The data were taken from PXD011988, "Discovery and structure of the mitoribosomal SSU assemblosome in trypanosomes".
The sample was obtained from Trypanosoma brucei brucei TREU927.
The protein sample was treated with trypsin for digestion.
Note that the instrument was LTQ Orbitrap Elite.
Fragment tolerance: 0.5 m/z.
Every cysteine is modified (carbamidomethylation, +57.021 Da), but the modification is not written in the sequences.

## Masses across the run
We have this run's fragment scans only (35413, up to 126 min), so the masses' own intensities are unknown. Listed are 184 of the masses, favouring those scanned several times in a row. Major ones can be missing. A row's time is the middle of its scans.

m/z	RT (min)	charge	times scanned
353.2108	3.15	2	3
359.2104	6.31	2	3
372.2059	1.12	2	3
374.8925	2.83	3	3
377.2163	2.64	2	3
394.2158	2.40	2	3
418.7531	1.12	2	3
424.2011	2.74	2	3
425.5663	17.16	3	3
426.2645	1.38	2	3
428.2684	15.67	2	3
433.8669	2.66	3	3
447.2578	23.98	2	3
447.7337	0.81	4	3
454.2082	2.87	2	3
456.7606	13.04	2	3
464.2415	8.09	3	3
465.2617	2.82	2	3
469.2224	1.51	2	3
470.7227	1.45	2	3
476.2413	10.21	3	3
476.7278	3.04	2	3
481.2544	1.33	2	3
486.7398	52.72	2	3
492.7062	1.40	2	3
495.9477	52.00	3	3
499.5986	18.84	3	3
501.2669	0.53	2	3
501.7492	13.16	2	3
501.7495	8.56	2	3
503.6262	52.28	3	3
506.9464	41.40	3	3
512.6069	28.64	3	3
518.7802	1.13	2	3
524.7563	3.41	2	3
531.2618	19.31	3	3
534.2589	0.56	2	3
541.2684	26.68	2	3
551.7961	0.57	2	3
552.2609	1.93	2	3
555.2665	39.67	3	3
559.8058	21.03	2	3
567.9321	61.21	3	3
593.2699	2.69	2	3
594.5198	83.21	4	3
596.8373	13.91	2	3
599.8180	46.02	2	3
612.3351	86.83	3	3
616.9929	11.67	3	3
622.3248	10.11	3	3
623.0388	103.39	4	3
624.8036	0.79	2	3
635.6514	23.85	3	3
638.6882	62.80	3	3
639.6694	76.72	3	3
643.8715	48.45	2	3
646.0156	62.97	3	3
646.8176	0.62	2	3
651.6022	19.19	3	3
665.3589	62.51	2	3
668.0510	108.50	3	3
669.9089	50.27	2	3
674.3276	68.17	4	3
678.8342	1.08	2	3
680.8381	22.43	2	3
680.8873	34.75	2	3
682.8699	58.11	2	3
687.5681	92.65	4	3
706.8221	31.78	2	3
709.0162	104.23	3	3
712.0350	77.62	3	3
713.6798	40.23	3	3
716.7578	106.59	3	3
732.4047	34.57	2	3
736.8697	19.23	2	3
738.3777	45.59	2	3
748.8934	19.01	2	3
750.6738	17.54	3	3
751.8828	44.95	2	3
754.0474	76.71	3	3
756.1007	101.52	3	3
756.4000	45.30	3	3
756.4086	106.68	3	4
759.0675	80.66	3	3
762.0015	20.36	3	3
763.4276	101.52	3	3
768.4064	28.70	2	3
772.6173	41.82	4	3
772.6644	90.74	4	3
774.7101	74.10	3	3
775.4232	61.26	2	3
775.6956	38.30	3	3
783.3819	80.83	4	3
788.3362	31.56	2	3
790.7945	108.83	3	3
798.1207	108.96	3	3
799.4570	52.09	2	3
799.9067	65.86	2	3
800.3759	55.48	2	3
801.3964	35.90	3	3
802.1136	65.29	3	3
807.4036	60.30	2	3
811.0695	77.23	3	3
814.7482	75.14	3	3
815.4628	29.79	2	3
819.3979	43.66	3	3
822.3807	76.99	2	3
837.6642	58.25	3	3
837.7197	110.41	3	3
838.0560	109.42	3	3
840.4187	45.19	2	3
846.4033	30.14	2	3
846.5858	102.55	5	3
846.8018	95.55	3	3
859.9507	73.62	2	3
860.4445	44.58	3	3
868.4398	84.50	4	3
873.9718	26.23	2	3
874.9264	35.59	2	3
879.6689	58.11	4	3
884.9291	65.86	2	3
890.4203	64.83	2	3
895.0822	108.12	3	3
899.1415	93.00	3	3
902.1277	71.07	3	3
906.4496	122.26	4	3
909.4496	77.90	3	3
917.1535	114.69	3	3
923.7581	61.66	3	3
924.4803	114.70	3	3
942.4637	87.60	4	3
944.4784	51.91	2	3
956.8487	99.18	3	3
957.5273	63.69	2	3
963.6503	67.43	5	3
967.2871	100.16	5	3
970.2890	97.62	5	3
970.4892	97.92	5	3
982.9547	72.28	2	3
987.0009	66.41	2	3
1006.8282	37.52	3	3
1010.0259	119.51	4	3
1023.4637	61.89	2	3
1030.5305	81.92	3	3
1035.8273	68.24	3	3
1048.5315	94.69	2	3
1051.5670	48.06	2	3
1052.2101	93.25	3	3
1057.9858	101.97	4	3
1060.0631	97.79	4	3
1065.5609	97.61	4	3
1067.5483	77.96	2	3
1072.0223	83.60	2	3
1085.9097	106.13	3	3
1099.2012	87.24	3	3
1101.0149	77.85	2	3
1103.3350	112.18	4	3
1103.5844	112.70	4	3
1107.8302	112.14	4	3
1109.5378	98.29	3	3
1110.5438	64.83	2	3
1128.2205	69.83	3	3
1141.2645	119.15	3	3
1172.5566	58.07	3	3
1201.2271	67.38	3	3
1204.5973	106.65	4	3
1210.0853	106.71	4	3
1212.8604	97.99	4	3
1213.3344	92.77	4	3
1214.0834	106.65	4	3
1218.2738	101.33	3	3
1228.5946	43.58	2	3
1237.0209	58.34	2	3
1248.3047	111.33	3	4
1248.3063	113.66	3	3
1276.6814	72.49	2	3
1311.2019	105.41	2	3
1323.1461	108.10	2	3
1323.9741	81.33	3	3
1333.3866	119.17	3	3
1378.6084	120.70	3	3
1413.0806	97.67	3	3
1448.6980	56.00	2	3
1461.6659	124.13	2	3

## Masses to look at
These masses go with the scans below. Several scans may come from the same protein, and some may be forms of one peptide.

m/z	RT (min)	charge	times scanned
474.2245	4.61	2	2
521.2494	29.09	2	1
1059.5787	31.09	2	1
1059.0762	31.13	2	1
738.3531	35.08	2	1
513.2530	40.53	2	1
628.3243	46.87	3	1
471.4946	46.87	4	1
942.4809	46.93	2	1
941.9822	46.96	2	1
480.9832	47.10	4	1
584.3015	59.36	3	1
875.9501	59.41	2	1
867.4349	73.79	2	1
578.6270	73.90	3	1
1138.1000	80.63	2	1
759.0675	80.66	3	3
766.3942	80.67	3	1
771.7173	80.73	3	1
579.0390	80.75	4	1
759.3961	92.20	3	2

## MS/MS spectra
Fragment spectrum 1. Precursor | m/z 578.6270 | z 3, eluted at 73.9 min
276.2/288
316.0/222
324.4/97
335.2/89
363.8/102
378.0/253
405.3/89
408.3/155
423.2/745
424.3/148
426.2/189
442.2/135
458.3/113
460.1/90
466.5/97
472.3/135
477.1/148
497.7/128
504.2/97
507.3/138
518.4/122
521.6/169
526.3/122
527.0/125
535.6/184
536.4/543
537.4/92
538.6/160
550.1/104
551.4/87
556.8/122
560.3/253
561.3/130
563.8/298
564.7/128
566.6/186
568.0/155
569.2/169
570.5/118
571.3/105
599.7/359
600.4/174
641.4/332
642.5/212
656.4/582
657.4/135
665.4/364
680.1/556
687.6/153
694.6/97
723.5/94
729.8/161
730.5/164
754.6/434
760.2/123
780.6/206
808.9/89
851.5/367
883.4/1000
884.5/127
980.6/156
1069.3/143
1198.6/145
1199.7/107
Rank 1: (pyro)-QRPEFLEWELFTR (99%)
Peak annotations:
276.2/288 = y(2)
316.0/222 = ?
324.4/97 = ?
335.2/89 = ?
363.8/102 = ?
378.0/253 = b(6)++
405.3/89 = ?
408.3/155 = ?
423.2/745 = y(3)
424.3/148 = y(3) isotope
426.2/189 = y(6)++
442.2/135 = b(7)++
458.3/113 = ?
460.1/90 = ?
466.5/97 = ?
472.3/135 = ?
477.1/148 = ?
497.7/128 = ?
504.2/97 = ?
507.3/138 = ?
518.4/122 = y(4)-H2O
521.6/169 = ?
526.3/122 = b(8)-H2O++
527.0/125 = ?
535.6/184 = b(8)++
536.4/543 = y(4)
537.4/92 = y(4) isotope
538.6/160 = ?
550.1/104 = ?
551.4/87 = ?
556.8/122 = ?
560.3/253 = ?
561.3/130 = ?
563.8/298 = ?
564.7/128 = ?
566.6/186 = ?
568.0/155 = ?
569.2/169 = ?
570.5/118 = ?
571.3/105 = ?
599.7/359 = b(9)++
600.4/174 = ?
641.4/332 = b(5)
642.5/212 = ?
656.4/582 = b(10)++
657.4/135 = ?
665.4/364 = y(5)
680.1/556 = ?
687.6/153 = ?
694.6/97 = ?
723.5/94 = ?
729.8/161 = ?
730.5/164 = ?
754.6/434 = b(6)
760.2/123 = ?
780.6/206 = b(12)++
808.9/89 = ?
851.5/367 = y(6)
883.4/1000 = b(7)
884.5/127 = b(7) isotope
980.6/156 = y(7)
1069.3/143 = ?
1198.6/145 = b(9)
1199.7/107 = b(9) isotope

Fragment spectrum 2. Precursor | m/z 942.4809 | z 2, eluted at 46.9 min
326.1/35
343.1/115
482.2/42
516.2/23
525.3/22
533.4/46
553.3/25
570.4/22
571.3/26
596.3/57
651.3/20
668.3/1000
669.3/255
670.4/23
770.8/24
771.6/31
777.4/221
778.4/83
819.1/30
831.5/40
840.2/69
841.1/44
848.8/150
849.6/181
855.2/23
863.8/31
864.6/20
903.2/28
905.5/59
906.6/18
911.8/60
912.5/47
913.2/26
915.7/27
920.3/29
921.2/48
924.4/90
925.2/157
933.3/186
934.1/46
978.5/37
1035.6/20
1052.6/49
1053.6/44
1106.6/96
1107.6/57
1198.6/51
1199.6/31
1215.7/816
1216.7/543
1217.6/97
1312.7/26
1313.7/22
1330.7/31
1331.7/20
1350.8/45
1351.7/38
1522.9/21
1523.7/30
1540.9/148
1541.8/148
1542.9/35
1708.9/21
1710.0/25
Rank 1: GERPLDYFKPFPNFR via the M+1 peak (99%)
Peak annotations:
326.1/35 = b(3)-NH3
343.1/115 = b(3)
482.2/42 = ?
516.2/23 = y(4)-NH3
525.3/22 = a(5)
533.4/46 = y(4)
553.3/25 = b(5)
570.4/22 = ?
571.3/26 = ?
596.3/57 = ?
651.3/20 = b(6)-NH3
668.3/1000 = b(6)
669.3/255 = b(6) isotope
670.4/23 = ?
770.8/24 = ?
771.6/31 = ?
777.4/221 = y(6)
778.4/83 = y(6) isotope
819.1/30 = ?
831.5/40 = b(7)
840.2/69 = ?
841.1/44 = ?
848.8/150 = y(13)++
849.6/181 = ?
855.2/23 = ?
863.8/31 = ?
864.6/20 = ?
903.2/28 = ?
905.5/59 = y(7)
906.6/18 = y(7) isotope
911.8/60 = ?
912.5/47 = ?
913.2/26 = ?
915.7/27 = ?
920.3/29 = ?
921.2/48 = ?
924.4/90 = ?
925.2/157 = ?
933.3/186 = precursor-H2O++
934.1/46 = ?
978.5/37 = b(8)
1035.6/20 = y(8)-NH3
1052.6/49 = y(8)
1053.6/44 = ?
1106.6/96 = b(9)
1107.6/57 = b(9) isotope
1198.6/51 = y(9)-NH3
1199.6/31 = y(9)-NH3 isotope
1215.7/816 = y(9)
1216.7/543 = y(9) isotope
1217.6/97 = ?
1312.7/26 = y(10)-H2O
1313.7/22 = ?
1330.7/31 = y(10)
1331.7/20 = y(10) isotope
1350.8/45 = b(11)
1351.7/38 = b(11) isotope
1522.9/21 = y(12)-H2O
1523.7/30 = y(12)-NH3
1540.9/148 = y(12)
1541.8/148 = y(12) isotope
1542.9/35 = ?
1708.9/21 = b(14)
1710.0/25 = b(14) isotope

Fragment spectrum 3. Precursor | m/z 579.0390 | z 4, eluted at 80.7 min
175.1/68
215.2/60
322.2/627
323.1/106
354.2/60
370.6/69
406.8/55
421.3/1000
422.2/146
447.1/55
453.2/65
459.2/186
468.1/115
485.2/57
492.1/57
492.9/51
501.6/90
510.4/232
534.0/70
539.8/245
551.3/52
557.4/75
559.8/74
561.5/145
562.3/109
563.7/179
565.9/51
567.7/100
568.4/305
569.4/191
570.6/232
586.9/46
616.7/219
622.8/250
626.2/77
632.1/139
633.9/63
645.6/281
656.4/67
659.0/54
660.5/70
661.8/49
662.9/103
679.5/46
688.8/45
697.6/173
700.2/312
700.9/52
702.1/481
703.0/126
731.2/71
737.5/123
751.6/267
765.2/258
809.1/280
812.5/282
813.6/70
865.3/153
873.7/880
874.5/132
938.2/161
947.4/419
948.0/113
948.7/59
Rank 1: unknown

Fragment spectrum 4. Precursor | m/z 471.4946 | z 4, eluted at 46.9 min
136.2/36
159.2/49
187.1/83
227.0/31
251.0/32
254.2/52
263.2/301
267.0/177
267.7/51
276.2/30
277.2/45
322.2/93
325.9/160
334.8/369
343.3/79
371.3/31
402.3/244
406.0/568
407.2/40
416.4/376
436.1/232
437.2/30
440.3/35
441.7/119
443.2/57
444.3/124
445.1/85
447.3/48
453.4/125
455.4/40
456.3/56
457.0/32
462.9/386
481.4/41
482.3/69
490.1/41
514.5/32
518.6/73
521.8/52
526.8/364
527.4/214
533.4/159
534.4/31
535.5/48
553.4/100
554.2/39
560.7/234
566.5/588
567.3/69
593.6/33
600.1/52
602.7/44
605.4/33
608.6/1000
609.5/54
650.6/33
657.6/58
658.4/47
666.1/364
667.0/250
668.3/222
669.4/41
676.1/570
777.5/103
Rank 1: GERPLDYFKPFPNFR (99%)
Peak annotations:
136.2/36 = immonium Y
159.2/49 = ?
187.1/83 = b(2)
227.0/31 = ?
251.0/32 = ?
254.2/52 = ?
263.2/301 = ?
267.0/177 = ?
267.7/51 = ?
276.2/30 = ?
277.2/45 = ?
322.2/93 = y(2)
325.9/160 = ?
334.8/369 = b(6)++
343.3/79 = b(3)
371.3/31 = ?
402.3/244 = ?
406.0/568 = y(9)+++
407.2/40 = ?
416.4/376 = b(7)++
436.1/232 = y(3)
437.2/30 = y(3) isotope
440.3/35 = b(4)
441.7/119 = ?
443.2/57 = ?
444.3/124 = y(10)+++ or y(7)-H2O++
445.1/85 = ?
447.3/48 = ?
453.4/125 = y(7)++
455.4/40 = ?
456.3/56 = ?
457.0/32 = ?
462.9/386 = ?
481.4/41 = ?
482.3/69 = ?
490.1/41 = ?
514.5/32 = ?
518.6/73 = ?
521.8/52 = ?
526.8/364 = y(8)++
527.4/214 = ?
533.4/159 = y(4)
534.4/31 = y(4) isotope
535.5/48 = ?
553.4/100 = b(5)
554.2/39 = b(5) isotope
560.7/234 = ?
566.5/588 = y(13)+++
567.3/69 = ?
593.6/33 = ?
600.1/52 = ?
602.7/44 = ?
605.4/33 = ?
608.6/1000 = y(9)++
609.5/54 = ?
650.6/33 = ?
657.6/58 = ?
658.4/47 = ?
666.1/364 = y(10)++
667.0/250 = ?
668.3/222 = b(6)
669.4/41 = b(6) isotope
676.1/570 = b(11)++
777.5/103 = y(6)

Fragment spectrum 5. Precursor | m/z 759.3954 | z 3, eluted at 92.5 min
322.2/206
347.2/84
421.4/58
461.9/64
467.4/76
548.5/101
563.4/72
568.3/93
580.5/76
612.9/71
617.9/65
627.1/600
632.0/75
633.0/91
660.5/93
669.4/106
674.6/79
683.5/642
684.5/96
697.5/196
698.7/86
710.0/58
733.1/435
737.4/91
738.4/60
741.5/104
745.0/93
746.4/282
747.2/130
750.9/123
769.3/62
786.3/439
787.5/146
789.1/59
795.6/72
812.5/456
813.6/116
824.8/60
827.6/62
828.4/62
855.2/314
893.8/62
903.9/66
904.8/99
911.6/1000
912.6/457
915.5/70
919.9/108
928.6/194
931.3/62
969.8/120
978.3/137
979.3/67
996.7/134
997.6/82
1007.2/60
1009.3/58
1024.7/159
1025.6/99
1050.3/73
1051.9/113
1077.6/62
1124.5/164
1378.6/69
Rank 1: N(deam)TIHYGVPIQQIVDEFVFR (95%)
Peak annotations:
322.2/206 = y(2)
347.2/84 = ?
421.4/58 = y(3)
461.9/64 = ?
467.4/76 = b(4)
548.5/101 = ?
563.4/72 = ?
568.3/93 = y(4)
580.5/76 = ?
612.9/71 = ?
617.9/65 = b(11)-H2O++
627.1/600 = b(11)++
632.0/75 = y(10)-H2O++
633.0/91 = ?
660.5/93 = ?
669.4/106 = b(6)-H2O
674.6/79 = b(12)-H2O++
683.5/642 = b(12)++
684.5/96 = ?
697.5/196 = y(5)
698.7/86 = ?
710.0/58 = ?
733.1/435 = b(13)++
737.4/91 = ?
738.4/60 = ?
741.5/104 = ?
745.0/93 = ?
746.4/282 = y(12)++
747.2/130 = ?
750.9/123 = ?
769.3/62 = ?
786.3/439 = ?
787.5/146 = ?
789.1/59 = ?
795.6/72 = ?
812.5/456 = y(6)
813.6/116 = y(6) isotope
824.8/60 = ?
827.6/62 = ?
828.4/62 = ?
855.2/314 = b(15)++
893.8/62 = ?
903.9/66 = ?
904.8/99 = ?
911.6/1000 = y(7)
912.6/457 = y(7) isotope
915.5/70 = ?
919.9/108 = ?
928.6/194 = b(16)++
931.3/62 = ?
969.8/120 = ?
978.3/137 = b(17)++
979.3/67 = ?
996.7/134 = b(9)
997.6/82 = b(9) isotope
1007.2/60 = ?
1009.3/58 = ?
1024.7/159 = y(8)
1025.6/99 = y(8) isotope
1050.3/73 = ?
1051.9/113 = b(18)++
1077.6/62 = ?
1124.5/164 = ?
1378.6/69 = ?

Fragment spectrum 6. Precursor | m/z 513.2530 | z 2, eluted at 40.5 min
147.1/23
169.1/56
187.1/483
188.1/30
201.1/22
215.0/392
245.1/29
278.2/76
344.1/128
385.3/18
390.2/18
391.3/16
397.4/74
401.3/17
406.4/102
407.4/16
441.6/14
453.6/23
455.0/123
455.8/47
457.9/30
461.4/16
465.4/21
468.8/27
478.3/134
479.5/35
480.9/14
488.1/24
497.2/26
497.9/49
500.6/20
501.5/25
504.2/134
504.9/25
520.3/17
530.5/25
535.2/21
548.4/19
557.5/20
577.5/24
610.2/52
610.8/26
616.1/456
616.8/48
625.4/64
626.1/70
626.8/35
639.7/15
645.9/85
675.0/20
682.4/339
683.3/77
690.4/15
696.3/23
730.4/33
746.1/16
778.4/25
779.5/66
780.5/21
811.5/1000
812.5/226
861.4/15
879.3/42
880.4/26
Rank 1: DVEGFSLMK (99%)
Peak annotations:
147.1/23 = y(1)
169.1/56 = ?
187.1/483 = a(2)
188.1/30 = ?
201.1/22 = ?
215.0/392 = b(2)
245.1/29 = ?
278.2/76 = y(2)
344.1/128 = b(3)
385.3/18 = ?
390.2/18 = ?
391.3/16 = ?
397.4/74 = ?
401.3/17 = ?
406.4/102 = y(7)++
407.4/16 = ?
441.6/14 = ?
453.6/23 = ?
455.0/123 = ?
455.8/47 = ?
457.9/30 = ?
461.4/16 = ?
465.4/21 = ?
468.8/27 = ?
478.3/134 = y(4)
479.5/35 = ?
480.9/14 = ?
488.1/24 = ?
497.2/26 = ?
497.9/49 = ?
500.6/20 = ?
501.5/25 = ?
504.2/134 = precursor-H2O++
504.9/25 = ?
520.3/17 = ?
530.5/25 = ?
535.2/21 = ?
548.4/19 = ?
557.5/20 = ?
577.5/24 = ?
610.2/52 = ?
610.8/26 = ?
616.1/456 = ?
616.8/48 = ?
625.4/64 = y(5)
626.1/70 = ?
626.8/35 = ?
639.7/15 = ?
645.9/85 = ?
675.0/20 = ?
682.4/339 = y(6)
683.3/77 = y(6) isotope
690.4/15 = ?
696.3/23 = ?
730.4/33 = b(7)-H2O
746.1/16 = ?
778.4/25 = ?
779.5/66 = ?
780.5/21 = ?
811.5/1000 = y(7)
812.5/226 = y(7) isotope
861.4/15 = b(8)-H2O
879.3/42 = ?
880.4/26 = ?

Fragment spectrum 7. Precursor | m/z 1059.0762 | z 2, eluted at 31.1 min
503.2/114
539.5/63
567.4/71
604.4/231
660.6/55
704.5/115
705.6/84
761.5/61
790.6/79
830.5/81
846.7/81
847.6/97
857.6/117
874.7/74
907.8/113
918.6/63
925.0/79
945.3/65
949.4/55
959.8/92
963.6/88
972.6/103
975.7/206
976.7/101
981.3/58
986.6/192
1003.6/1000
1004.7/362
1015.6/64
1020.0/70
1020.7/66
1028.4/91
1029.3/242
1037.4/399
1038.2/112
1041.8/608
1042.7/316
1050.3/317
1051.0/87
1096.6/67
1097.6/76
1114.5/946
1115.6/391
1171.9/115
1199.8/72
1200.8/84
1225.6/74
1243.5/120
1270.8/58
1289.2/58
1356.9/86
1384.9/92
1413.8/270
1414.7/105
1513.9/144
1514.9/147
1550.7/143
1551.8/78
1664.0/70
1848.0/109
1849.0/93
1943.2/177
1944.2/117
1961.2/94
Rank 1: RLALLHGLEPVANETAQER (99%)
Peak annotations:
503.2/114 = y(4)
539.5/63 = a(5)
567.4/71 = b(5)
604.4/231 = y(5)
660.6/55 = ?
704.5/115 = b(6)
705.6/84 = ?
761.5/61 = b(7)
790.6/79 = ?
830.5/81 = y(7)-NH3
846.7/81 = a(8)
847.6/97 = y(7)
857.6/117 = b(8)-NH3
874.7/74 = b(8)
907.8/113 = b(17)++
918.6/63 = y(8)
925.0/79 = ?
945.3/65 = ?
949.4/55 = ?
959.8/92 = ?
963.6/88 = ?
972.6/103 = ?
975.7/206 = a(9)
976.7/101 = ?
981.3/58 = y(18)++
986.6/192 = b(9)-NH3
1003.6/1000 = b(9)
1004.7/362 = b(9) isotope
1015.6/64 = ?
1020.0/70 = ?
1020.7/66 = ?
1028.4/91 = ?
1029.3/242 = ?
1037.4/399 = ?
1038.2/112 = ?
1041.8/608 = ?
1042.7/316 = ?
1050.3/317 = precursor-H2O++
1051.0/87 = precursor-NH3++
1096.6/67 = y(10)-H2O
1097.6/76 = y(10)-NH3
1114.5/946 = y(10)
1115.6/391 = y(10) isotope
1171.9/115 = ?
1199.8/72 = b(11)
1200.8/84 = ?
1225.6/74 = y(11)-H2O
1243.5/120 = y(11)
1270.8/58 = b(12)
1289.2/58 = ?
1356.9/86 = y(12) or a(13)
1384.9/92 = b(13)
1413.8/270 = y(13)
1414.7/105 = y(13) isotope
1513.9/144 = b(14)
1514.9/147 = b(14) isotope
1550.7/143 = y(14)
1551.8/78 = y(14) isotope
1664.0/70 = y(15)
1848.0/109 = y(17)
1849.0/93 = y(17) isotope
1943.2/177 = b(18)
1944.2/117 = b(18) isotope
1961.2/94 = y(18)

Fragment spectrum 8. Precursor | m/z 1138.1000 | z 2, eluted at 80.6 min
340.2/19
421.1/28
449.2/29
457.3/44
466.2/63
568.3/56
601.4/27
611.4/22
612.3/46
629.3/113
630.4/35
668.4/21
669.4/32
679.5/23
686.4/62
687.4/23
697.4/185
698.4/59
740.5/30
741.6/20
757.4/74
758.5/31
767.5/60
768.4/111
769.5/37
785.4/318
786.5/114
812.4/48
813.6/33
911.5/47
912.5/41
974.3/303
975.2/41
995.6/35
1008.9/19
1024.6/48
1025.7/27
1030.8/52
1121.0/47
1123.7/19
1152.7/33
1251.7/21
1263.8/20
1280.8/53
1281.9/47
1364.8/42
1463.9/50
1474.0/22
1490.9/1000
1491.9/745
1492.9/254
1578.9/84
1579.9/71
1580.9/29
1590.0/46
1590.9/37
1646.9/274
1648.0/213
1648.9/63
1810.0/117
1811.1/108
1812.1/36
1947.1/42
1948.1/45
Relative to scan 5, this peptide measures about 0.98 Da lighter. Shared peaks include scan 5's y(4), y(5), y(6), y(7) and y(8).
Rank 1: NTIHYGVPIQQIVDEFVFR (99%)
Peak annotations:
340.2/19 = ?
421.1/28 = ?
449.2/29 = b(4)-NH3
457.3/44 = ?
466.2/63 = b(4)
568.3/56 = y(4)
601.4/27 = a(5)
611.4/22 = b(5)-H2O
612.3/46 = b(5)-NH3
629.3/113 = b(5)
630.4/35 = b(5) isotope
668.4/21 = b(6)-H2O
669.4/32 = b(6)-NH3
679.5/23 = y(5)-H2O
686.4/62 = b(6)
687.4/23 = b(6) isotope
697.4/185 = y(5)
698.4/59 = y(5) isotope
740.5/30 = ?
741.6/20 = ?
757.4/74 = a(7)
758.5/31 = ?
767.5/60 = b(7)-H2O
768.4/111 = b(7)-NH3
769.5/37 = b(7)-NH3 isotope
785.4/318 = b(7)
786.5/114 = b(7) isotope
812.4/48 = y(6)
813.6/33 = ?
911.5/47 = y(7)
912.5/41 = ?
974.3/303 = y(16)++
975.2/41 = ?
995.6/35 = b(9)
1008.9/19 = ?
1024.6/48 = y(8)
1025.7/27 = y(8) isotope
1030.8/52 = y(17)++
1121.0/47 = ?
1123.7/19 = b(10)
1152.7/33 = y(9)
1251.7/21 = b(11)
1263.8/20 = ?
1280.8/53 = y(10)
1281.9/47 = y(10) isotope
1364.8/42 = b(12)
1463.9/50 = b(13)
1474.0/22 = ?
1490.9/1000 = y(12)
1491.9/745 = y(12) isotope
1492.9/254 = ?
1578.9/84 = b(14)
1579.9/71 = b(14) isotope
1580.9/29 = ?
1590.0/46 = y(13)
1590.9/37 = y(13) isotope
1646.9/274 = y(14)
1648.0/213 = y(14) isotope
1648.9/63 = ?
1810.0/117 = y(15)
1811.1/108 = y(15) isotope
1812.1/36 = ?
1947.1/42 = y(16)
1948.1/45 = y(16) isotope

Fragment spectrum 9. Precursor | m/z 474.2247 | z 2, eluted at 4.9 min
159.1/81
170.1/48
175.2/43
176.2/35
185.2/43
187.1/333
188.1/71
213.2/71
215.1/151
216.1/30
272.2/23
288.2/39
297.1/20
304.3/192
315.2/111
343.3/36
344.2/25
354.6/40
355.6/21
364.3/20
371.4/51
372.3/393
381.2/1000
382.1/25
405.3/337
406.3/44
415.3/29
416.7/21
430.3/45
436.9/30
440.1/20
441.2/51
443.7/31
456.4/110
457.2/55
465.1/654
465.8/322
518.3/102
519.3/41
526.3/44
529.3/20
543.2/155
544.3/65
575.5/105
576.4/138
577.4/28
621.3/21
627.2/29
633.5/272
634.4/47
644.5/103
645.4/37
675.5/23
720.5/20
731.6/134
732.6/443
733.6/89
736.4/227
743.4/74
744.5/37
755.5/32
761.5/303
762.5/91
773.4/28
Rank 1: GEQDLTER (99%)
Peak annotations:
159.1/81 = a(2)
170.1/48 = ?
175.2/43 = y(1)
176.2/35 = ?
185.2/43 = ?
187.1/333 = b(2)
188.1/71 = ?
213.2/71 = ?
215.1/151 = ?
216.1/30 = ?
272.2/23 = ?
288.2/39 = ?
297.1/20 = b(3)-H2O
304.3/192 = y(2)
315.2/111 = b(3)
343.3/36 = ?
344.2/25 = ?
354.6/40 = ?
355.6/21 = ?
364.3/20 = ?
371.4/51 = ?
372.3/393 = ?
381.2/1000 = y(6)++
382.1/25 = ?
405.3/337 = y(3)
406.3/44 = y(3) isotope
415.3/29 = ?
416.7/21 = ?
430.3/45 = b(4)
436.9/30 = ?
440.1/20 = ?
441.2/51 = ?
443.7/31 = ?
456.4/110 = ?
457.2/55 = ?
465.1/654 = precursor-H2O++
465.8/322 = ?
518.3/102 = y(4)
519.3/41 = y(4) isotope
526.3/44 = b(5)-NH3
529.3/20 = ?
543.2/155 = b(5)
544.3/65 = b(5) isotope
575.5/105 = ?
576.4/138 = ?
577.4/28 = ?
621.3/21 = ?
627.2/29 = ?
633.5/272 = y(5)
634.4/47 = y(5) isotope
644.5/103 = b(6)
645.4/37 = b(6) isotope
675.5/23 = ?
720.5/20 = ?
731.6/134 = ?
732.6/443 = ?
733.6/89 = ?
736.4/227 = ?
743.4/74 = y(6)-H2O
744.5/37 = ?
755.5/32 = ?
761.5/303 = y(6)
762.5/91 = y(6) isotope
773.4/28 = b(7)

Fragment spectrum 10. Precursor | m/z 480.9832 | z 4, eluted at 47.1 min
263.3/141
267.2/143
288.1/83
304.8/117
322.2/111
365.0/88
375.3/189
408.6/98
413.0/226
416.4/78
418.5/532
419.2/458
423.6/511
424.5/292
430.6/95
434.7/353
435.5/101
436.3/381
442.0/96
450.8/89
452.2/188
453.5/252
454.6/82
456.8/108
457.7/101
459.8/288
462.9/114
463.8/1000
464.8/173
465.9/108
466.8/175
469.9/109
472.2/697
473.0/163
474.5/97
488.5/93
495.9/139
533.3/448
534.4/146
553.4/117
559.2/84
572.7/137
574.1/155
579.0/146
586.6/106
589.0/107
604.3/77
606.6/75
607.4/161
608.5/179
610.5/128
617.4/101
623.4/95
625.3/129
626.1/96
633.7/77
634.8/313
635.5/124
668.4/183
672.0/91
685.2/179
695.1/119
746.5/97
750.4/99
Compared with scan 4, this peptide measures about 37.95 Da heavier. Shared peaks include scan 4's b(5), y(2), y(3), y(4), y(7)++ and y(9)++.
Rank 1: GERPLDYFKPFPNFR with a calcium ion in place of two protons (+37.947 Da); the site is not settled (90%)
Peak annotations:
263.3/141 = ?
267.2/143 = ?
288.1/83 = ?
304.8/117 = ?
322.2/111 = y(2)
365.0/88 = ?
375.3/189 = ?
408.6/98 = ?
413.0/226 = ?
416.4/78 = ?
418.5/532 = ?
419.2/458 = ?
423.6/511 = ?
424.5/292 = ?
430.6/95 = ?
434.7/353 = ?
435.5/101 = ?
436.3/381 = y(3)
442.0/96 = ?
450.8/89 = ?
452.2/188 = ?
453.5/252 = y(7)++
454.6/82 = ?
456.8/108 = ?
457.7/101 = ?
459.8/288 = ?
462.9/114 = ?
463.8/1000 = b(11)+++
464.8/173 = ?
465.9/108 = ?
466.8/175 = ?
469.9/109 = ?
472.2/697 = ?
473.0/163 = ?
474.5/97 = ?
488.5/93 = ?
495.9/139 = ?
533.3/448 = y(4)
534.4/146 = y(4) isotope
553.4/117 = b(5)
559.2/84 = ?
572.7/137 = ?
574.1/155 = ?
579.0/146 = ?
586.6/106 = ?
589.0/107 = ?
604.3/77 = ?
606.6/75 = ?
607.4/161 = ?
608.5/179 = y(9)++
610.5/128 = ?
617.4/101 = ?
623.4/95 = ?
625.3/129 = ?
626.1/96 = ?
633.7/77 = ?
634.8/313 = ?
635.5/124 = ?
668.4/183 = ?
672.0/91 = ?
685.2/179 = ?
695.1/119 = ?
746.5/97 = ?
750.4/99 = ?

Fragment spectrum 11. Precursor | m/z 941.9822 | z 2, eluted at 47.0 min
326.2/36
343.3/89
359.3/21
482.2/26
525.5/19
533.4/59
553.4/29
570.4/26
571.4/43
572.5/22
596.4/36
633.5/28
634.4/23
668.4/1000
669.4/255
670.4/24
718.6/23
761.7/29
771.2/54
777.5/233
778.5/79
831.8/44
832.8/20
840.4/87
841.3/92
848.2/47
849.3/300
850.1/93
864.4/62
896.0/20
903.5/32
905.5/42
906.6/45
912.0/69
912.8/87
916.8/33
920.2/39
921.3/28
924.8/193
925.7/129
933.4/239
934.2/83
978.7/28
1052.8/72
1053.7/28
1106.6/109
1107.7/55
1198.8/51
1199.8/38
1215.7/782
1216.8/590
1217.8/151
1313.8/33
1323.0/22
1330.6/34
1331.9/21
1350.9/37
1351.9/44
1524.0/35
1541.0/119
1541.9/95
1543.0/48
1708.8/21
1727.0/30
The same neutral mass as scan 4, at another charge and at about the same time. Recurring here: that scan's b(3), b(5), b(6), y(4) and y(6).
Rank 1: GERPLDYFKPFPNFR (99%)
Peak annotations:
326.2/36 = b(3)-NH3
343.3/89 = b(3)
359.3/21 = ?
482.2/26 = ?
525.5/19 = a(5)
533.4/59 = y(4)
553.4/29 = b(5)
570.4/26 = ?
571.4/43 = ?
572.5/22 = ?
596.4/36 = ?
633.5/28 = ?
634.4/23 = ?
668.4/1000 = b(6)
669.4/255 = b(6) isotope
670.4/24 = ?
718.6/23 = ?
761.7/29 = ?
771.2/54 = y(12)++
777.5/233 = y(6)
778.5/79 = y(6) isotope
831.8/44 = ?
832.8/20 = ?
840.4/87 = ?
841.3/92 = ?
848.2/47 = ?
849.3/300 = y(13)++
850.1/93 = ?
864.4/62 = ?
896.0/20 = ?
903.5/32 = ?
905.5/42 = y(7)
906.6/45 = ?
912.0/69 = ?
912.8/87 = ?
916.8/33 = ?
920.2/39 = ?
921.3/28 = ?
924.8/193 = ?
925.7/129 = ?
933.4/239 = precursor-H2O++
934.2/83 = ?
978.7/28 = b(8)
1052.8/72 = y(8)
1053.7/28 = y(8) isotope
1106.6/109 = b(9)
1107.7/55 = b(9) isotope
1198.8/51 = ?
1199.8/38 = ?
1215.7/782 = y(9)
1216.8/590 = y(9) isotope
1217.8/151 = ?
1313.8/33 = y(10)-NH3
1323.0/22 = ?
1330.6/34 = y(10)
1331.9/21 = ?
1350.9/37 = b(11)
1351.9/44 = ?
1524.0/35 = ?
1541.0/119 = y(12)
1541.9/95 = y(12) isotope
1543.0/48 = ?
1708.8/21 = b(14)
1727.0/30 = ?

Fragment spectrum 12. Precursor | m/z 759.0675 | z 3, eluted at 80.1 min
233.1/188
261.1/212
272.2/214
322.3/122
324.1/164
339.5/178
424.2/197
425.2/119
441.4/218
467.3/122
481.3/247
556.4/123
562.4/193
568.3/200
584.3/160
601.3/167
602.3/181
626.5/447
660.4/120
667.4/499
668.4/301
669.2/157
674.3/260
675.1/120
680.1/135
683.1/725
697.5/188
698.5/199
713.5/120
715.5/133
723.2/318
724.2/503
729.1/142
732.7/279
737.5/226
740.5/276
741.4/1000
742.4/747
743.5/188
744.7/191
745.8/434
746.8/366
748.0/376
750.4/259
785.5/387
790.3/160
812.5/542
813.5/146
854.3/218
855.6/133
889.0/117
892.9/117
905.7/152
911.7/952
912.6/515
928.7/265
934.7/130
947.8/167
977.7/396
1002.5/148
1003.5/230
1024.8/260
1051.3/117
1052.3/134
The same neutral mass as scan 8, in a different charge state and at about the same time. Recurring here: that scan's b(7), y(6), y(7) and y(8).
Rank 1: NTIHYGVPIQQIVDEFVFR (99%)
Peak annotations:
233.1/188 = ?
261.1/212 = ?
272.2/214 = ?
322.3/122 = y(2)
324.1/164 = ?
339.5/178 = ?
424.2/197 = ?
425.2/119 = ?
441.4/218 = ?
467.3/122 = ?
481.3/247 = ?
556.4/123 = ?
562.4/193 = b(10)++
568.3/200 = ?
584.3/160 = ?
601.3/167 = ?
602.3/181 = ?
626.5/447 = b(11)++
660.4/120 = ?
667.4/499 = ?
668.4/301 = ?
669.2/157 = ?
674.3/260 = ?
675.1/120 = ?
680.1/135 = ?
683.1/725 = b(12)++
697.5/188 = y(5) or y(11)++
698.5/199 = ?
713.5/120 = ?
715.5/133 = ?
723.2/318 = ?
724.2/503 = ?
729.1/142 = ?
732.7/279 = b(13)++
737.5/226 = ?
740.5/276 = ?
741.4/1000 = ?
742.4/747 = ?
743.5/188 = ?
744.7/191 = ?
745.8/434 = y(12)++
746.8/366 = ?
748.0/376 = ?
750.4/259 = ?
785.5/387 = b(7)
790.3/160 = b(14)++
812.5/542 = y(6)
813.5/146 = y(6) isotope
854.3/218 = ?
855.6/133 = ?
889.0/117 = ?
892.9/117 = ?
905.7/152 = y(15)++
911.7/952 = y(7)
912.6/515 = y(7) isotope
928.7/265 = ?
934.7/130 = ?
947.8/167 = ?
977.7/396 = b(17)++
1002.5/148 = ?
1003.5/230 = ?
1024.8/260 = y(8)
1051.3/117 = b(18)++
1052.3/134 = ?

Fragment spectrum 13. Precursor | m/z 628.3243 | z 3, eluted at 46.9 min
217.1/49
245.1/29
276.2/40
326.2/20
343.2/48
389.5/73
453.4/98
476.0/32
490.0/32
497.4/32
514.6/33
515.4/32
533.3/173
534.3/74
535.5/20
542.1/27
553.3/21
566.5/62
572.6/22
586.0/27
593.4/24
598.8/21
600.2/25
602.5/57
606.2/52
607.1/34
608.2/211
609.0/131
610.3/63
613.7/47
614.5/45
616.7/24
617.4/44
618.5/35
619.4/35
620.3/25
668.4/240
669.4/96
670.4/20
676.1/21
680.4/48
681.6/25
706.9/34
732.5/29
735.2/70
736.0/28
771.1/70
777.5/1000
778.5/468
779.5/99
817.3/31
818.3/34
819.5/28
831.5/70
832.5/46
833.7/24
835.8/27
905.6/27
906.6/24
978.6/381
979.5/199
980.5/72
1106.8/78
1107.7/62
Same neutral mass as scan 11, in a different charge state and at about the same time. Shared peaks include that scan's b(3), b(6), b(8), y(4), y(6), y(7) and y(12)++.
Rank 1: GERPLDYFKPFPNFR (99%)
Peak annotations:
217.1/49 = ?
245.1/29 = ?
276.2/40 = ?
326.2/20 = b(3)-NH3
343.2/48 = b(3)
389.5/73 = ?
453.4/98 = y(7)++
476.0/32 = ?
490.0/32 = b(8)++
497.4/32 = ?
514.6/33 = ?
515.4/32 = ?
533.3/173 = y(4)
534.3/74 = y(4) isotope
535.5/20 = ?
542.1/27 = ?
553.3/21 = ?
566.5/62 = ?
572.6/22 = ?
586.0/27 = ?
593.4/24 = ?
598.8/21 = ?
600.2/25 = ?
602.5/57 = b(10)++
606.2/52 = ?
607.1/34 = ?
608.2/211 = y(9)++
609.0/131 = ?
610.3/63 = ?
613.7/47 = ?
614.5/45 = ?
616.7/24 = ?
617.4/44 = ?
618.5/35 = ?
619.4/35 = ?
620.3/25 = ?
668.4/240 = b(6)
669.4/96 = b(6) isotope
670.4/20 = ?
676.1/21 = ?
680.4/48 = y(5)
681.6/25 = y(5) isotope
706.9/34 = ?
732.5/29 = ?
735.2/70 = ?
736.0/28 = ?
771.1/70 = y(12)++
777.5/1000 = y(6)
778.5/468 = y(6) isotope
779.5/99 = ?
817.3/31 = ?
818.3/34 = ?
819.5/28 = ?
831.5/70 = b(7)
832.5/46 = b(7) isotope
833.7/24 = ?
835.8/27 = ?
905.6/27 = y(7)
906.6/24 = ?
978.6/381 = b(8)
979.5/199 = b(8) isotope
980.5/72 = ?
1106.8/78 = ?
1107.7/62 = ?

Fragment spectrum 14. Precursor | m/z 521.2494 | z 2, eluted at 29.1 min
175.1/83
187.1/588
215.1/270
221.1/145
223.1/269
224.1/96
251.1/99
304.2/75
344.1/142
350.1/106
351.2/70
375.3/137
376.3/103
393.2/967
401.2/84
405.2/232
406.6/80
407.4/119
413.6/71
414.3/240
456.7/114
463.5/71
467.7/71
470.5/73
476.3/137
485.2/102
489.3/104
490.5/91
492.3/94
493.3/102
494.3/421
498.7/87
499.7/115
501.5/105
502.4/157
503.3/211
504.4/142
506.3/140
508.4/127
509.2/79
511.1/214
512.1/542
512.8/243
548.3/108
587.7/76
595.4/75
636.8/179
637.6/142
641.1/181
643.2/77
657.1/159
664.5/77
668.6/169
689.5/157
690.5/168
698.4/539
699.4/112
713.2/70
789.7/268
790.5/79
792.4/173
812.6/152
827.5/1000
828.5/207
Compared with scan 6, the neutral mass is about 15.99 Da heavier. The peaks in common include scan 6's b(2) and b(3). Moved by the same mass, divided by the ion's charge: that scan's y(4) to 494.3, y(6) to 698.4, y(7) to 827.5, y(7)++ to 414.3.
Rank 1: DVEGFSLM(ox)K (99%)
Peak annotations:
175.1/83 = ?
187.1/588 = a(2)
215.1/270 = b(2)
221.1/145 = ?
223.1/269 = ?
224.1/96 = ?
251.1/99 = ?
304.2/75 = ?
344.1/142 = b(3)
350.1/106 = ?
351.2/70 = ?
375.3/137 = ?
376.3/103 = ?
393.2/967 = ?
401.2/84 = b(4)
405.2/232 = ?
406.6/80 = ?
407.4/119 = ?
413.6/71 = ?
414.3/240 = y(7)++
456.7/114 = ?
463.5/71 = ?
467.7/71 = ?
470.5/73 = ?
476.3/137 = y(4)-H2O
485.2/102 = ?
489.3/104 = ?
490.5/91 = ?
492.3/94 = ?
493.3/102 = ?
494.3/421 = y(4)
498.7/87 = ?
499.7/115 = ?
501.5/105 = ?
502.4/157 = ?
503.3/211 = ?
504.4/142 = ?
506.3/140 = ?
508.4/127 = ?
509.2/79 = ?
511.1/214 = ?
512.1/542 = precursor-H2O++
512.8/243 = ?
548.3/108 = b(5)
587.7/76 = ?
595.4/75 = ?
636.8/179 = ?
637.6/142 = ?
641.1/181 = ?
643.2/77 = ?
657.1/159 = ?
664.5/77 = ?
668.6/169 = ?
689.5/157 = ?
690.5/168 = ?
698.4/539 = y(6)
699.4/112 = y(6) isotope
713.2/70 = ?
789.7/268 = ?
790.5/79 = ?
792.4/173 = ?
812.6/152 = ?
827.5/1000 = y(7)
828.5/207 = y(7) isotope

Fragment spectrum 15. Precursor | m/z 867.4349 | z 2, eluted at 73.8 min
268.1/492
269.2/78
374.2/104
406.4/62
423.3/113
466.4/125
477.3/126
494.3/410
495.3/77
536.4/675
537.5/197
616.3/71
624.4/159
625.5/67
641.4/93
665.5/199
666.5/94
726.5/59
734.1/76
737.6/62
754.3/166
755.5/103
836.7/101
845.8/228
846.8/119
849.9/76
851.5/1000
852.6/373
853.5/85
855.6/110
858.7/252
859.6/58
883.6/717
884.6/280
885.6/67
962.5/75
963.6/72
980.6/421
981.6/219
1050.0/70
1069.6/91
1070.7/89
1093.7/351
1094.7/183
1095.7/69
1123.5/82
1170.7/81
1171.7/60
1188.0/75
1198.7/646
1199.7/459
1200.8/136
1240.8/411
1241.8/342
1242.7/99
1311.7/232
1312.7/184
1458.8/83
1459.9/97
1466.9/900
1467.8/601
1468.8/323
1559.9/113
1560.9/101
Same neutral mass as scan 1, at another charge and at about the same time. Shared peaks include scan 1's b(5), b(7), b(9), y(3), y(4), y(5), y(6) and y(7).
Rank 1: (pyro)-QRPEFLEWELFTR (99%)
Peak annotations:
268.1/492 = b(2)
269.2/78 = ?
374.2/104 = ?
406.4/62 = y(3)-NH3
423.3/113 = y(3)
466.4/125 = a(4)
477.3/126 = b(4)-NH3
494.3/410 = b(4)
495.3/77 = b(4) isotope
536.4/675 = y(4)
537.5/197 = y(4) isotope
616.3/71 = ?
624.4/159 = b(5)-NH3
625.5/67 = b(5)-NH3 isotope
641.4/93 = b(5)
665.5/199 = y(5)
666.5/94 = y(5) isotope
726.5/59 = a(6)
734.1/76 = y(11)++
737.6/62 = b(6)-NH3
754.3/166 = ?
755.5/103 = ?
836.7/101 = ?
845.8/228 = ?
846.8/119 = ?
849.9/76 = ?
851.5/1000 = y(6)
852.6/373 = y(6) isotope
853.5/85 = ?
855.6/110 = a(7)
858.7/252 = precursor-H2O++
859.6/58 = ?
883.6/717 = b(7)
884.6/280 = b(7) isotope
885.6/67 = ?
962.5/75 = y(7)-H2O
963.6/72 = ?
980.6/421 = y(7)
981.6/219 = y(7) isotope
1050.0/70 = ?
1069.6/91 = b(8)
1070.7/89 = ?
1093.7/351 = y(8)
1094.7/183 = y(8) isotope
1095.7/69 = ?
1123.5/82 = ?
1170.7/81 = ?
1171.7/60 = ?
1188.0/75 = ?
1198.7/646 = b(9)
1199.7/459 = b(9) isotope
1200.8/136 = ?
1240.8/411 = y(9)
1241.8/342 = y(9) isotope
1242.7/99 = ?
1311.7/232 = b(10)
1312.7/184 = b(10) isotope
1458.8/83 = b(11)
1459.9/97 = ?
1466.9/900 = y(11)
1467.8/601 = y(11) isotope
1468.8/323 = ?
1559.9/113 = b(12)
1560.9/101 = b(12) isotope

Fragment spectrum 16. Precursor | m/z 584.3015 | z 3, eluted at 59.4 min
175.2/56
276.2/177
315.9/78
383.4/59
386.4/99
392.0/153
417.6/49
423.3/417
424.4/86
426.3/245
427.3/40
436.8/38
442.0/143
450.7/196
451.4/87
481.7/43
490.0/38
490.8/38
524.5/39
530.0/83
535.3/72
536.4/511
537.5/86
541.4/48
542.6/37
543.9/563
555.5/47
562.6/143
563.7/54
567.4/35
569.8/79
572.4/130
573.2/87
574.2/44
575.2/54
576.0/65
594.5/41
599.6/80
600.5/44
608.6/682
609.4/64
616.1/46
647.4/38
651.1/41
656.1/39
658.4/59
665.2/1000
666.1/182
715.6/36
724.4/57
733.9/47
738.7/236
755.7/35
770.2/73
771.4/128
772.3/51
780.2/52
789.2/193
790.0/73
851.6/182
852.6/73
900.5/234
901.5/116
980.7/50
Relative to scan 1, this peptide measures about 17.02 Da heavier. Shared peaks include that scan's y(2), y(3), y(4), y(6) and y(6)++. Moved by the same mass, divided by the ion's charge: scan 1's b(5) to 658.4, b(6) to 771.4, b(6)++ to 386.4, b(7) to 900.5, b(7)++ to 450.7.
Rank 1: QRPEFLEWELFTR (99%)
Peak annotations:
175.2/56 = y(1)
276.2/177 = y(2)
315.9/78 = ?
383.4/59 = ?
386.4/99 = b(6)++
392.0/153 = ?
417.6/49 = ?
423.3/417 = y(3)
424.4/86 = y(3) isotope
426.3/245 = y(6)++
427.3/40 = ?
436.8/38 = ?
442.0/143 = b(7)-H2O++
450.7/196 = b(7)++
451.4/87 = ?
481.7/43 = ?
490.0/38 = ?
490.8/38 = ?
524.5/39 = ?
530.0/83 = ?
535.3/72 = ?
536.4/511 = y(4)
537.5/86 = y(4) isotope
541.4/48 = ?
542.6/37 = ?
543.9/563 = b(8)++
555.5/47 = ?
562.6/143 = ?
563.7/54 = ?
567.4/35 = ?
569.8/79 = ?
572.4/130 = ?
573.2/87 = ?
574.2/44 = ?
575.2/54 = ?
576.0/65 = ?
594.5/41 = ?
599.6/80 = ?
600.5/44 = ?
608.6/682 = b(9)++
609.4/64 = ?
616.1/46 = ?
647.4/38 = y(5)-H2O
651.1/41 = ?
656.1/39 = ?
658.4/59 = b(5)
665.2/1000 = b(10)++
666.1/182 = ?
715.6/36 = ?
724.4/57 = ?
733.9/47 = y(11)++
738.7/236 = b(11)++
755.7/35 = ?
770.2/73 = ?
771.4/128 = b(6)
772.3/51 = b(6) isotope
780.2/52 = ?
789.2/193 = b(12)++
790.0/73 = ?
851.6/182 = y(6)
852.6/73 = y(6) isotope
900.5/234 = b(7)
901.5/116 = b(7) isotope
980.7/50 = ?

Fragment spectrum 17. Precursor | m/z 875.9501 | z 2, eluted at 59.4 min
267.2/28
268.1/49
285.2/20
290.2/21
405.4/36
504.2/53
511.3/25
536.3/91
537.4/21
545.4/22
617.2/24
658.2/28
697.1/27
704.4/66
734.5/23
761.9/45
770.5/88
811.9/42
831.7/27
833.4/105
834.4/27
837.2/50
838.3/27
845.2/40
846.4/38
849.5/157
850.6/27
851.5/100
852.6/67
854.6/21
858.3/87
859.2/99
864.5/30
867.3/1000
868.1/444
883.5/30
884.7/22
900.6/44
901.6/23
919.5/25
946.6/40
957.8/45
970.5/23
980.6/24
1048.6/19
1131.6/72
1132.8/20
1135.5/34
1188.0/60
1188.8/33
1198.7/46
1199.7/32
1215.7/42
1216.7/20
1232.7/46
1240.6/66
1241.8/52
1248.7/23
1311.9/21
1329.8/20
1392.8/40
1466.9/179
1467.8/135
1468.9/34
The same neutral mass as scan 16, at another charge and at about the same time. The peaks in common include scan 16's b(7), y(4) and y(6).
Rank 1: QRPEFLEWELFTR (99%)
Peak annotations:
267.2/28 = b(2)-H2O
268.1/49 = b(2)-NH3
285.2/20 = b(2)
290.2/21 = ?
405.4/36 = y(3)-H2O
504.2/53 = ?
511.3/25 = b(4)
536.3/91 = y(4)
537.4/21 = y(4) isotope
545.4/22 = ?
617.2/24 = ?
658.2/28 = ?
697.1/27 = ?
704.4/66 = ?
734.5/23 = ?
761.9/45 = ?
770.5/88 = ?
811.9/42 = ?
831.7/27 = ?
833.4/105 = y(6)-H2O
834.4/27 = ?
837.2/50 = ?
838.3/27 = ?
845.2/40 = ?
846.4/38 = ?
849.5/157 = ?
850.6/27 = ?
851.5/100 = y(6)
852.6/67 = y(6) isotope
854.6/21 = ?
858.3/87 = ?
859.2/99 = ?
864.5/30 = ?
867.3/1000 = precursor-H2O++
868.1/444 = ?
883.5/30 = b(7)-NH3
884.7/22 = ?
900.6/44 = b(7)
901.6/23 = b(7) isotope
919.5/25 = ?
946.6/40 = ?
957.8/45 = ?
970.5/23 = ?
980.6/24 = y(7)
1048.6/19 = ?
1131.6/72 = ?
1132.8/20 = ?
1135.5/34 = ?
1188.0/60 = ?
1188.8/33 = ?
1198.7/46 = b(9)-NH3
1199.7/32 = b(9)-NH3 isotope
1215.7/42 = b(9)
1216.7/20 = b(9) isotope
1232.7/46 = ?
1240.6/66 = y(9)
1241.8/52 = y(9) isotope
1248.7/23 = ?
1311.9/21 = ?
1329.8/20 = ?
1392.8/40 = ?
1466.9/179 = y(11)
1467.8/135 = y(11) isotope
1468.9/34 = ?

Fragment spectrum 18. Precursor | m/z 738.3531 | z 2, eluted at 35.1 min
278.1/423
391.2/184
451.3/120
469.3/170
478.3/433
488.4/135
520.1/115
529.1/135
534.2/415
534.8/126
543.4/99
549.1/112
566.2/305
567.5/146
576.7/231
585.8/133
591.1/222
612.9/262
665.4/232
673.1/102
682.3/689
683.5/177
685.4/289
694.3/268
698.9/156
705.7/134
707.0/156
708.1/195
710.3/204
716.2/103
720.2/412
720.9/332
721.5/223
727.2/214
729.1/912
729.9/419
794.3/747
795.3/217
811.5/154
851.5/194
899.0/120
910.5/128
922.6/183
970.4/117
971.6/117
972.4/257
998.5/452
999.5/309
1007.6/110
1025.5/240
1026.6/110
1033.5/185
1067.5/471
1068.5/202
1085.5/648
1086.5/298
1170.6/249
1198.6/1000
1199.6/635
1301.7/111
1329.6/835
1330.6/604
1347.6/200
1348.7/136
Against scan 6, this peptide measures about 450.20 Da heavier. The peaks in common include scan 6's y(2), y(4), y(6) and y(7). Moved by the same mass: that scan's b(2) to 665.4 (b(5) here), b(3) to 794.3 (b(6) here).
Rank 1: MYRDVEGFSLMK (99%)
Peak annotations:
278.1/423 = y(2)
391.2/184 = y(3)
451.3/120 = b(3)
469.3/170 = ?
478.3/433 = y(4)
488.4/135 = ?
520.1/115 = ?
529.1/135 = ?
534.2/415 = ?
534.8/126 = ?
543.4/99 = b(9)++
549.1/112 = ?
566.2/305 = b(4)
567.5/146 = ?
576.7/231 = ?
585.8/133 = ?
591.1/222 = ?
612.9/262 = ?
665.4/232 = b(5)
673.1/102 = y(11)++
682.3/689 = y(6)
683.5/177 = y(6) isotope
685.4/289 = ?
694.3/268 = ?
698.9/156 = ?
705.7/134 = ?
707.0/156 = ?
708.1/195 = ?
710.3/204 = ?
716.2/103 = ?
720.2/412 = ?
720.9/332 = ?
721.5/223 = ?
727.2/214 = ?
729.1/912 = precursor-H2O++
729.9/419 = ?
794.3/747 = b(6)
795.3/217 = b(6) isotope
811.5/154 = y(7)
851.5/194 = ?
899.0/120 = ?
910.5/128 = y(8)
922.6/183 = ?
970.4/117 = ?
971.6/117 = ?
972.4/257 = ?
998.5/452 = b(8)
999.5/309 = b(8) isotope
1007.6/110 = ?
1025.5/240 = y(9)
1026.6/110 = y(9) isotope
1033.5/185 = ?
1067.5/471 = b(9)-H2O
1068.5/202 = ?
1085.5/648 = b(9)
1086.5/298 = b(9) isotope
1170.6/249 = ?
1198.6/1000 = b(10)
1199.6/635 = b(10) isotope
1301.7/111 = ?
1329.6/835 = b(11)
1330.6/604 = b(11) isotope
1347.6/200 = ?
1348.7/136 = ?

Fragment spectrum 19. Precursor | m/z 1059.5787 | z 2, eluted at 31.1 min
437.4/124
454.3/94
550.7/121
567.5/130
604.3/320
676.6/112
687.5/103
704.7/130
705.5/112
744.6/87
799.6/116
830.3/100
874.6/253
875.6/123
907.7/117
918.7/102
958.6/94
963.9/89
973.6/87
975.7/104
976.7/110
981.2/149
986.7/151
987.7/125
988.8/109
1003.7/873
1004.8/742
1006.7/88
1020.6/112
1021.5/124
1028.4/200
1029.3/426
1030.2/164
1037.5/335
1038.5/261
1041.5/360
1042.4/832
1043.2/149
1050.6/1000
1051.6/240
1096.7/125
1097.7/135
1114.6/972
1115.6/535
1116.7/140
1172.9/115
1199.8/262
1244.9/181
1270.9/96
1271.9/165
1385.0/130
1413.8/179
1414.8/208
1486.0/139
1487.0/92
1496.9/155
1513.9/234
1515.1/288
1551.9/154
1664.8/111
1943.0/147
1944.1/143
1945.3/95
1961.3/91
Rank 1: RLALLHGLEPVANETAQER via the M+1 peak (99%)
Peak annotations:
437.4/124 = b(4)-NH3
454.3/94 = b(4)
550.7/121 = ?
567.5/130 = b(5)
604.3/320 = y(5)
676.6/112 = a(6)
687.5/103 = b(6)-NH3
704.7/130 = ?
705.5/112 = ?
744.6/87 = b(7)-NH3
799.6/116 = ?
830.3/100 = ?
874.6/253 = b(8)
875.6/123 = b(8) isotope
907.7/117 = b(17)++
918.7/102 = ?
958.6/94 = ?
963.9/89 = ?
973.6/87 = ?
975.7/104 = ?
976.7/110 = ?
981.2/149 = y(18)++
986.7/151 = b(9)-NH3
987.7/125 = ?
988.8/109 = ?
1003.7/873 = b(9)
1004.8/742 = ?
1006.7/88 = ?
1020.6/112 = ?
1021.5/124 = ?
1028.4/200 = ?
1029.3/426 = ?
1030.2/164 = ?
1037.5/335 = ?
1038.5/261 = ?
1041.5/360 = ?
1042.4/832 = ?
1043.2/149 = ?
1050.6/1000 = ?
1051.6/240 = ?
1096.7/125 = ?
1097.7/135 = ?
1114.6/972 = y(10)
1115.6/535 = y(10) isotope
1116.7/140 = ?
1172.9/115 = ?
1199.8/262 = b(11)
1244.9/181 = ?
1270.9/96 = b(12)
1271.9/165 = ?
1385.0/130 = b(13)
1413.8/179 = y(13)
1414.8/208 = ?
1486.0/139 = ?
1487.0/92 = ?
1496.9/155 = b(14)-NH3
1513.9/234 = b(14)
1515.1/288 = ?
1551.9/154 = ?
1664.8/111 = ?
1943.0/147 = b(18)
1944.1/143 = b(18) isotope
1945.3/95 = ?
1961.3/91 = ?

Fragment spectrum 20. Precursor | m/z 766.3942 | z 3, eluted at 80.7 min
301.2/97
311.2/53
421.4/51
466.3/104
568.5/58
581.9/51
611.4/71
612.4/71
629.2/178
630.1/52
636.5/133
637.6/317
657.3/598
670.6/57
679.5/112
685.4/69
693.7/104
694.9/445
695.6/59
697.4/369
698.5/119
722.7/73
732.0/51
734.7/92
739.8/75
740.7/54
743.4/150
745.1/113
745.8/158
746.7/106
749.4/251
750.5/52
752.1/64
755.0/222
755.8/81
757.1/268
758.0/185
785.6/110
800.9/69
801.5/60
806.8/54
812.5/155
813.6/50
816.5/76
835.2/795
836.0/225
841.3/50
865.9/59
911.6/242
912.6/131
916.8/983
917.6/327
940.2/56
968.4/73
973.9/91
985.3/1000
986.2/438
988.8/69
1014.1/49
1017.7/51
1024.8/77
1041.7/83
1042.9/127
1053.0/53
Rank 1: unidentified

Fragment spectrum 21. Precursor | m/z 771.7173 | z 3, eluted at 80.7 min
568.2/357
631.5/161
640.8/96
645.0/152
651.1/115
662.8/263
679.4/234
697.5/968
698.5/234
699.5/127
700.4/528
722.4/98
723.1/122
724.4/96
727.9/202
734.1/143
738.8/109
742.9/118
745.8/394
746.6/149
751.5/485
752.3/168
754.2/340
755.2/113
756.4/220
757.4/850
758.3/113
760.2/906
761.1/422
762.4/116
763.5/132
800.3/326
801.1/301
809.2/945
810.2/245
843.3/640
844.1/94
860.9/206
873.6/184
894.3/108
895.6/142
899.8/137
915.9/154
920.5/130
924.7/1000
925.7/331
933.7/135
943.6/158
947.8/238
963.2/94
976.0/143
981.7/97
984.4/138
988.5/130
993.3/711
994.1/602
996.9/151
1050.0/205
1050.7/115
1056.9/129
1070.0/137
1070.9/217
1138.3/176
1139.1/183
Rank 1: no peptide assigned

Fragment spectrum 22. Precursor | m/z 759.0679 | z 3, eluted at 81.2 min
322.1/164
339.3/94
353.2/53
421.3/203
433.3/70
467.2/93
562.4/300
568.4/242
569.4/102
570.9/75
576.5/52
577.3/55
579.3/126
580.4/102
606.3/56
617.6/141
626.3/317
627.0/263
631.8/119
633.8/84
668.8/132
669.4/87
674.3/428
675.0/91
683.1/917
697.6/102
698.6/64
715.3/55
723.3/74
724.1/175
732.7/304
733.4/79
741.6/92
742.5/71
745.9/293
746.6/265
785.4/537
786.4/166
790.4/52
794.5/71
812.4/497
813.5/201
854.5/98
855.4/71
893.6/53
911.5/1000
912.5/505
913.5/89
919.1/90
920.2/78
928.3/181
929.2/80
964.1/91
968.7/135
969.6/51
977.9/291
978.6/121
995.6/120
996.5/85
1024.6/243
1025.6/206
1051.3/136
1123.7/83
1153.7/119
The same precursor as scan 12. Recurring here: scan 12's b(12)++, b(13)++, b(18)++, y(2), y(6), y(7), y(8) and y(12)++.
Rank 1: NTIHYGVPIQQIVDEFVFR (99%)
Peak annotations:
322.1/164 = y(2)
339.3/94 = ?
353.2/53 = ?
421.3/203 = y(3)
433.3/70 = ?
467.2/93 = ?
562.4/300 = b(10)++
568.4/242 = y(4)
569.4/102 = y(4) isotope
570.9/75 = ?
576.5/52 = ?
577.3/55 = ?
579.3/126 = ?
580.4/102 = ?
606.3/56 = ?
617.6/141 = ?
626.3/317 = b(11)++
627.0/263 = ?
631.8/119 = ?
633.8/84 = ?
668.8/132 = ?
669.4/87 = ?
674.3/428 = ?
675.0/91 = ?
683.1/917 = b(12)++
697.6/102 = y(11)++
698.6/64 = ?
715.3/55 = ?
723.3/74 = ?
724.1/175 = ?
732.7/304 = b(13)++
733.4/79 = ?
741.6/92 = ?
742.5/71 = ?
745.9/293 = y(12)++
746.6/265 = ?
785.4/537 = b(7)
786.4/166 = b(7) isotope
790.4/52 = ?
794.5/71 = y(6)-H2O
812.4/497 = y(6)
813.5/201 = y(6) isotope
854.5/98 = b(15)++
855.4/71 = ?
893.6/53 = y(7)-H2O
911.5/1000 = y(7)
912.5/505 = y(7) isotope
913.5/89 = ?
919.1/90 = b(16)-H2O++
920.2/78 = ?
928.3/181 = b(16)++
929.2/80 = ?
964.1/91 = ?
968.7/135 = b(17)-H2O++
969.6/51 = ?
977.9/291 = ?
978.6/121 = ?
995.6/120 = b(9)
996.5/85 = b(9) isotope
1024.6/243 = y(8)
1025.6/206 = ?
1051.3/136 = b(18)++
1123.7/83 = b(10)
1153.7/119 = ?

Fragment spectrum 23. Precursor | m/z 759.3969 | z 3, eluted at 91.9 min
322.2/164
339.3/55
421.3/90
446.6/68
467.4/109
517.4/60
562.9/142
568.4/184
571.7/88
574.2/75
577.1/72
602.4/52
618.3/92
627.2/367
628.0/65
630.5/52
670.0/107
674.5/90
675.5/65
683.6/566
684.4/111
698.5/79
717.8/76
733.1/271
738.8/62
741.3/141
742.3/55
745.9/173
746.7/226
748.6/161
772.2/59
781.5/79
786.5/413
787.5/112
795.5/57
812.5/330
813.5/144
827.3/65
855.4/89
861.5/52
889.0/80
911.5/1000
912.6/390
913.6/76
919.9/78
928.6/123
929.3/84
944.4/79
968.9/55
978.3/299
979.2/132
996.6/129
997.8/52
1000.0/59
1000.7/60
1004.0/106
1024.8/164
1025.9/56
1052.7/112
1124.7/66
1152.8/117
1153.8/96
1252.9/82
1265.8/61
Same precursor as scan 5. The peaks in common include scan 5's b(16)++, b(17)++, y(2), y(3), y(4), y(6), y(7) and y(12)++.
Rank 1: N(deam)TIHYGVPIQQIVDEFVFR (95%)
Peak annotations:
322.2/164 = y(2)
339.3/55 = ?
421.3/90 = y(3)
446.6/68 = ?
467.4/109 = b(4)
517.4/60 = ?
562.9/142 = b(10)++
568.4/184 = y(4)
571.7/88 = ?
574.2/75 = ?
577.1/72 = y(9)++
602.4/52 = a(5)
618.3/92 = ?
627.2/367 = b(11)++
628.0/65 = ?
630.5/52 = b(5)
670.0/107 = ?
674.5/90 = b(12)-H2O++
675.5/65 = ?
683.6/566 = b(12)++
684.4/111 = ?
698.5/79 = ?
717.8/76 = ?
733.1/271 = b(13)++
738.8/62 = ?
741.3/141 = ?
742.3/55 = ?
745.9/173 = y(12)++
746.7/226 = ?
748.6/161 = ?
772.2/59 = ?
781.5/79 = b(14)-H2O++
786.5/413 = b(7)
787.5/112 = b(7) isotope
795.5/57 = ?
812.5/330 = y(6)
813.5/144 = y(6) isotope
827.3/65 = ?
855.4/89 = ?
861.5/52 = ?
889.0/80 = ?
911.5/1000 = y(7)
912.6/390 = y(7) isotope
913.6/76 = ?
919.9/78 = ?
928.6/123 = b(16)++
929.3/84 = ?
944.4/79 = ?
968.9/55 = ?
978.3/299 = b(17)++
979.2/132 = ?
996.6/129 = b(9)
997.8/52 = b(9) isotope
1000.0/59 = ?
1000.7/60 = ?
1004.0/106 = ?
1024.8/164 = ?
1025.9/56 = ?
1052.7/112 = ?
1124.7/66 = b(10)
1152.8/117 = y(9)
1153.8/96 = y(9) isotope
1252.9/82 = ?
1265.8/61 = ?

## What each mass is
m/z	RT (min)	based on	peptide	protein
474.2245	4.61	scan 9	GEQDLTER	30M24.380
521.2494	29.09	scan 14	DVEGFSLM(ox)K	30M24.380
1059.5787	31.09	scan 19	RLALLHGLEPVANETAQER via the M+1 peak	30M24.380
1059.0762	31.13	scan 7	RLALLHGLEPVANETAQER	30M24.380
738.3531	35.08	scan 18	MYRDVEGFSLMK	30M24.380
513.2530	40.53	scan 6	DVEGFSLMK	30M24.380
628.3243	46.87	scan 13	GERPLDYFKPFPNFR	30M24.380
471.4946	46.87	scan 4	GERPLDYFKPFPNFR	30M24.380
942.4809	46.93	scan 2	GERPLDYFKPFPNFR via the M+1 peak	30M24.380
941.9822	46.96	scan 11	GERPLDYFKPFPNFR	30M24.380
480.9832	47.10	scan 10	GERPLDYFKPFPNFR and a calcium ion in place of two protons (+37.947 Da), position not fixed by the fragments	30M24.380
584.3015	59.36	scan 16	QRPEFLEWELFTR	30M24.380
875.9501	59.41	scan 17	QRPEFLEWELFTR	30M24.380
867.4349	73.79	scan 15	(pyro)-QRPEFLEWELFTR	30M24.380
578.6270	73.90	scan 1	(pyro)-QRPEFLEWELFTR	30M24.380
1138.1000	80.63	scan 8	NTIHYGVPIQQIVDEFVFR	30M24.380
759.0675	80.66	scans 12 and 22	NTIHYGVPIQQIVDEFVFR	30M24.380
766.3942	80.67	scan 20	unknown	-
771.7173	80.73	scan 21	unknown	-
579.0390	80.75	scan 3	unknown	-
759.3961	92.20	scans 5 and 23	N(deam)TIHYGVPIQQIVDEFVFR	30M24.380

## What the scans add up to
- Scans 1, 2, 4, 5, 6, 7, 8, 9, 10, 11, 12, 13, 14, 15, 16, 17, 18, 19, 22 and 23: 7 peptides of Uncharacterized protein (30M24.380, Q586P5). These scans cover residues 459-485, 491-505, 512-536 and 546-564 of its 1181 residues.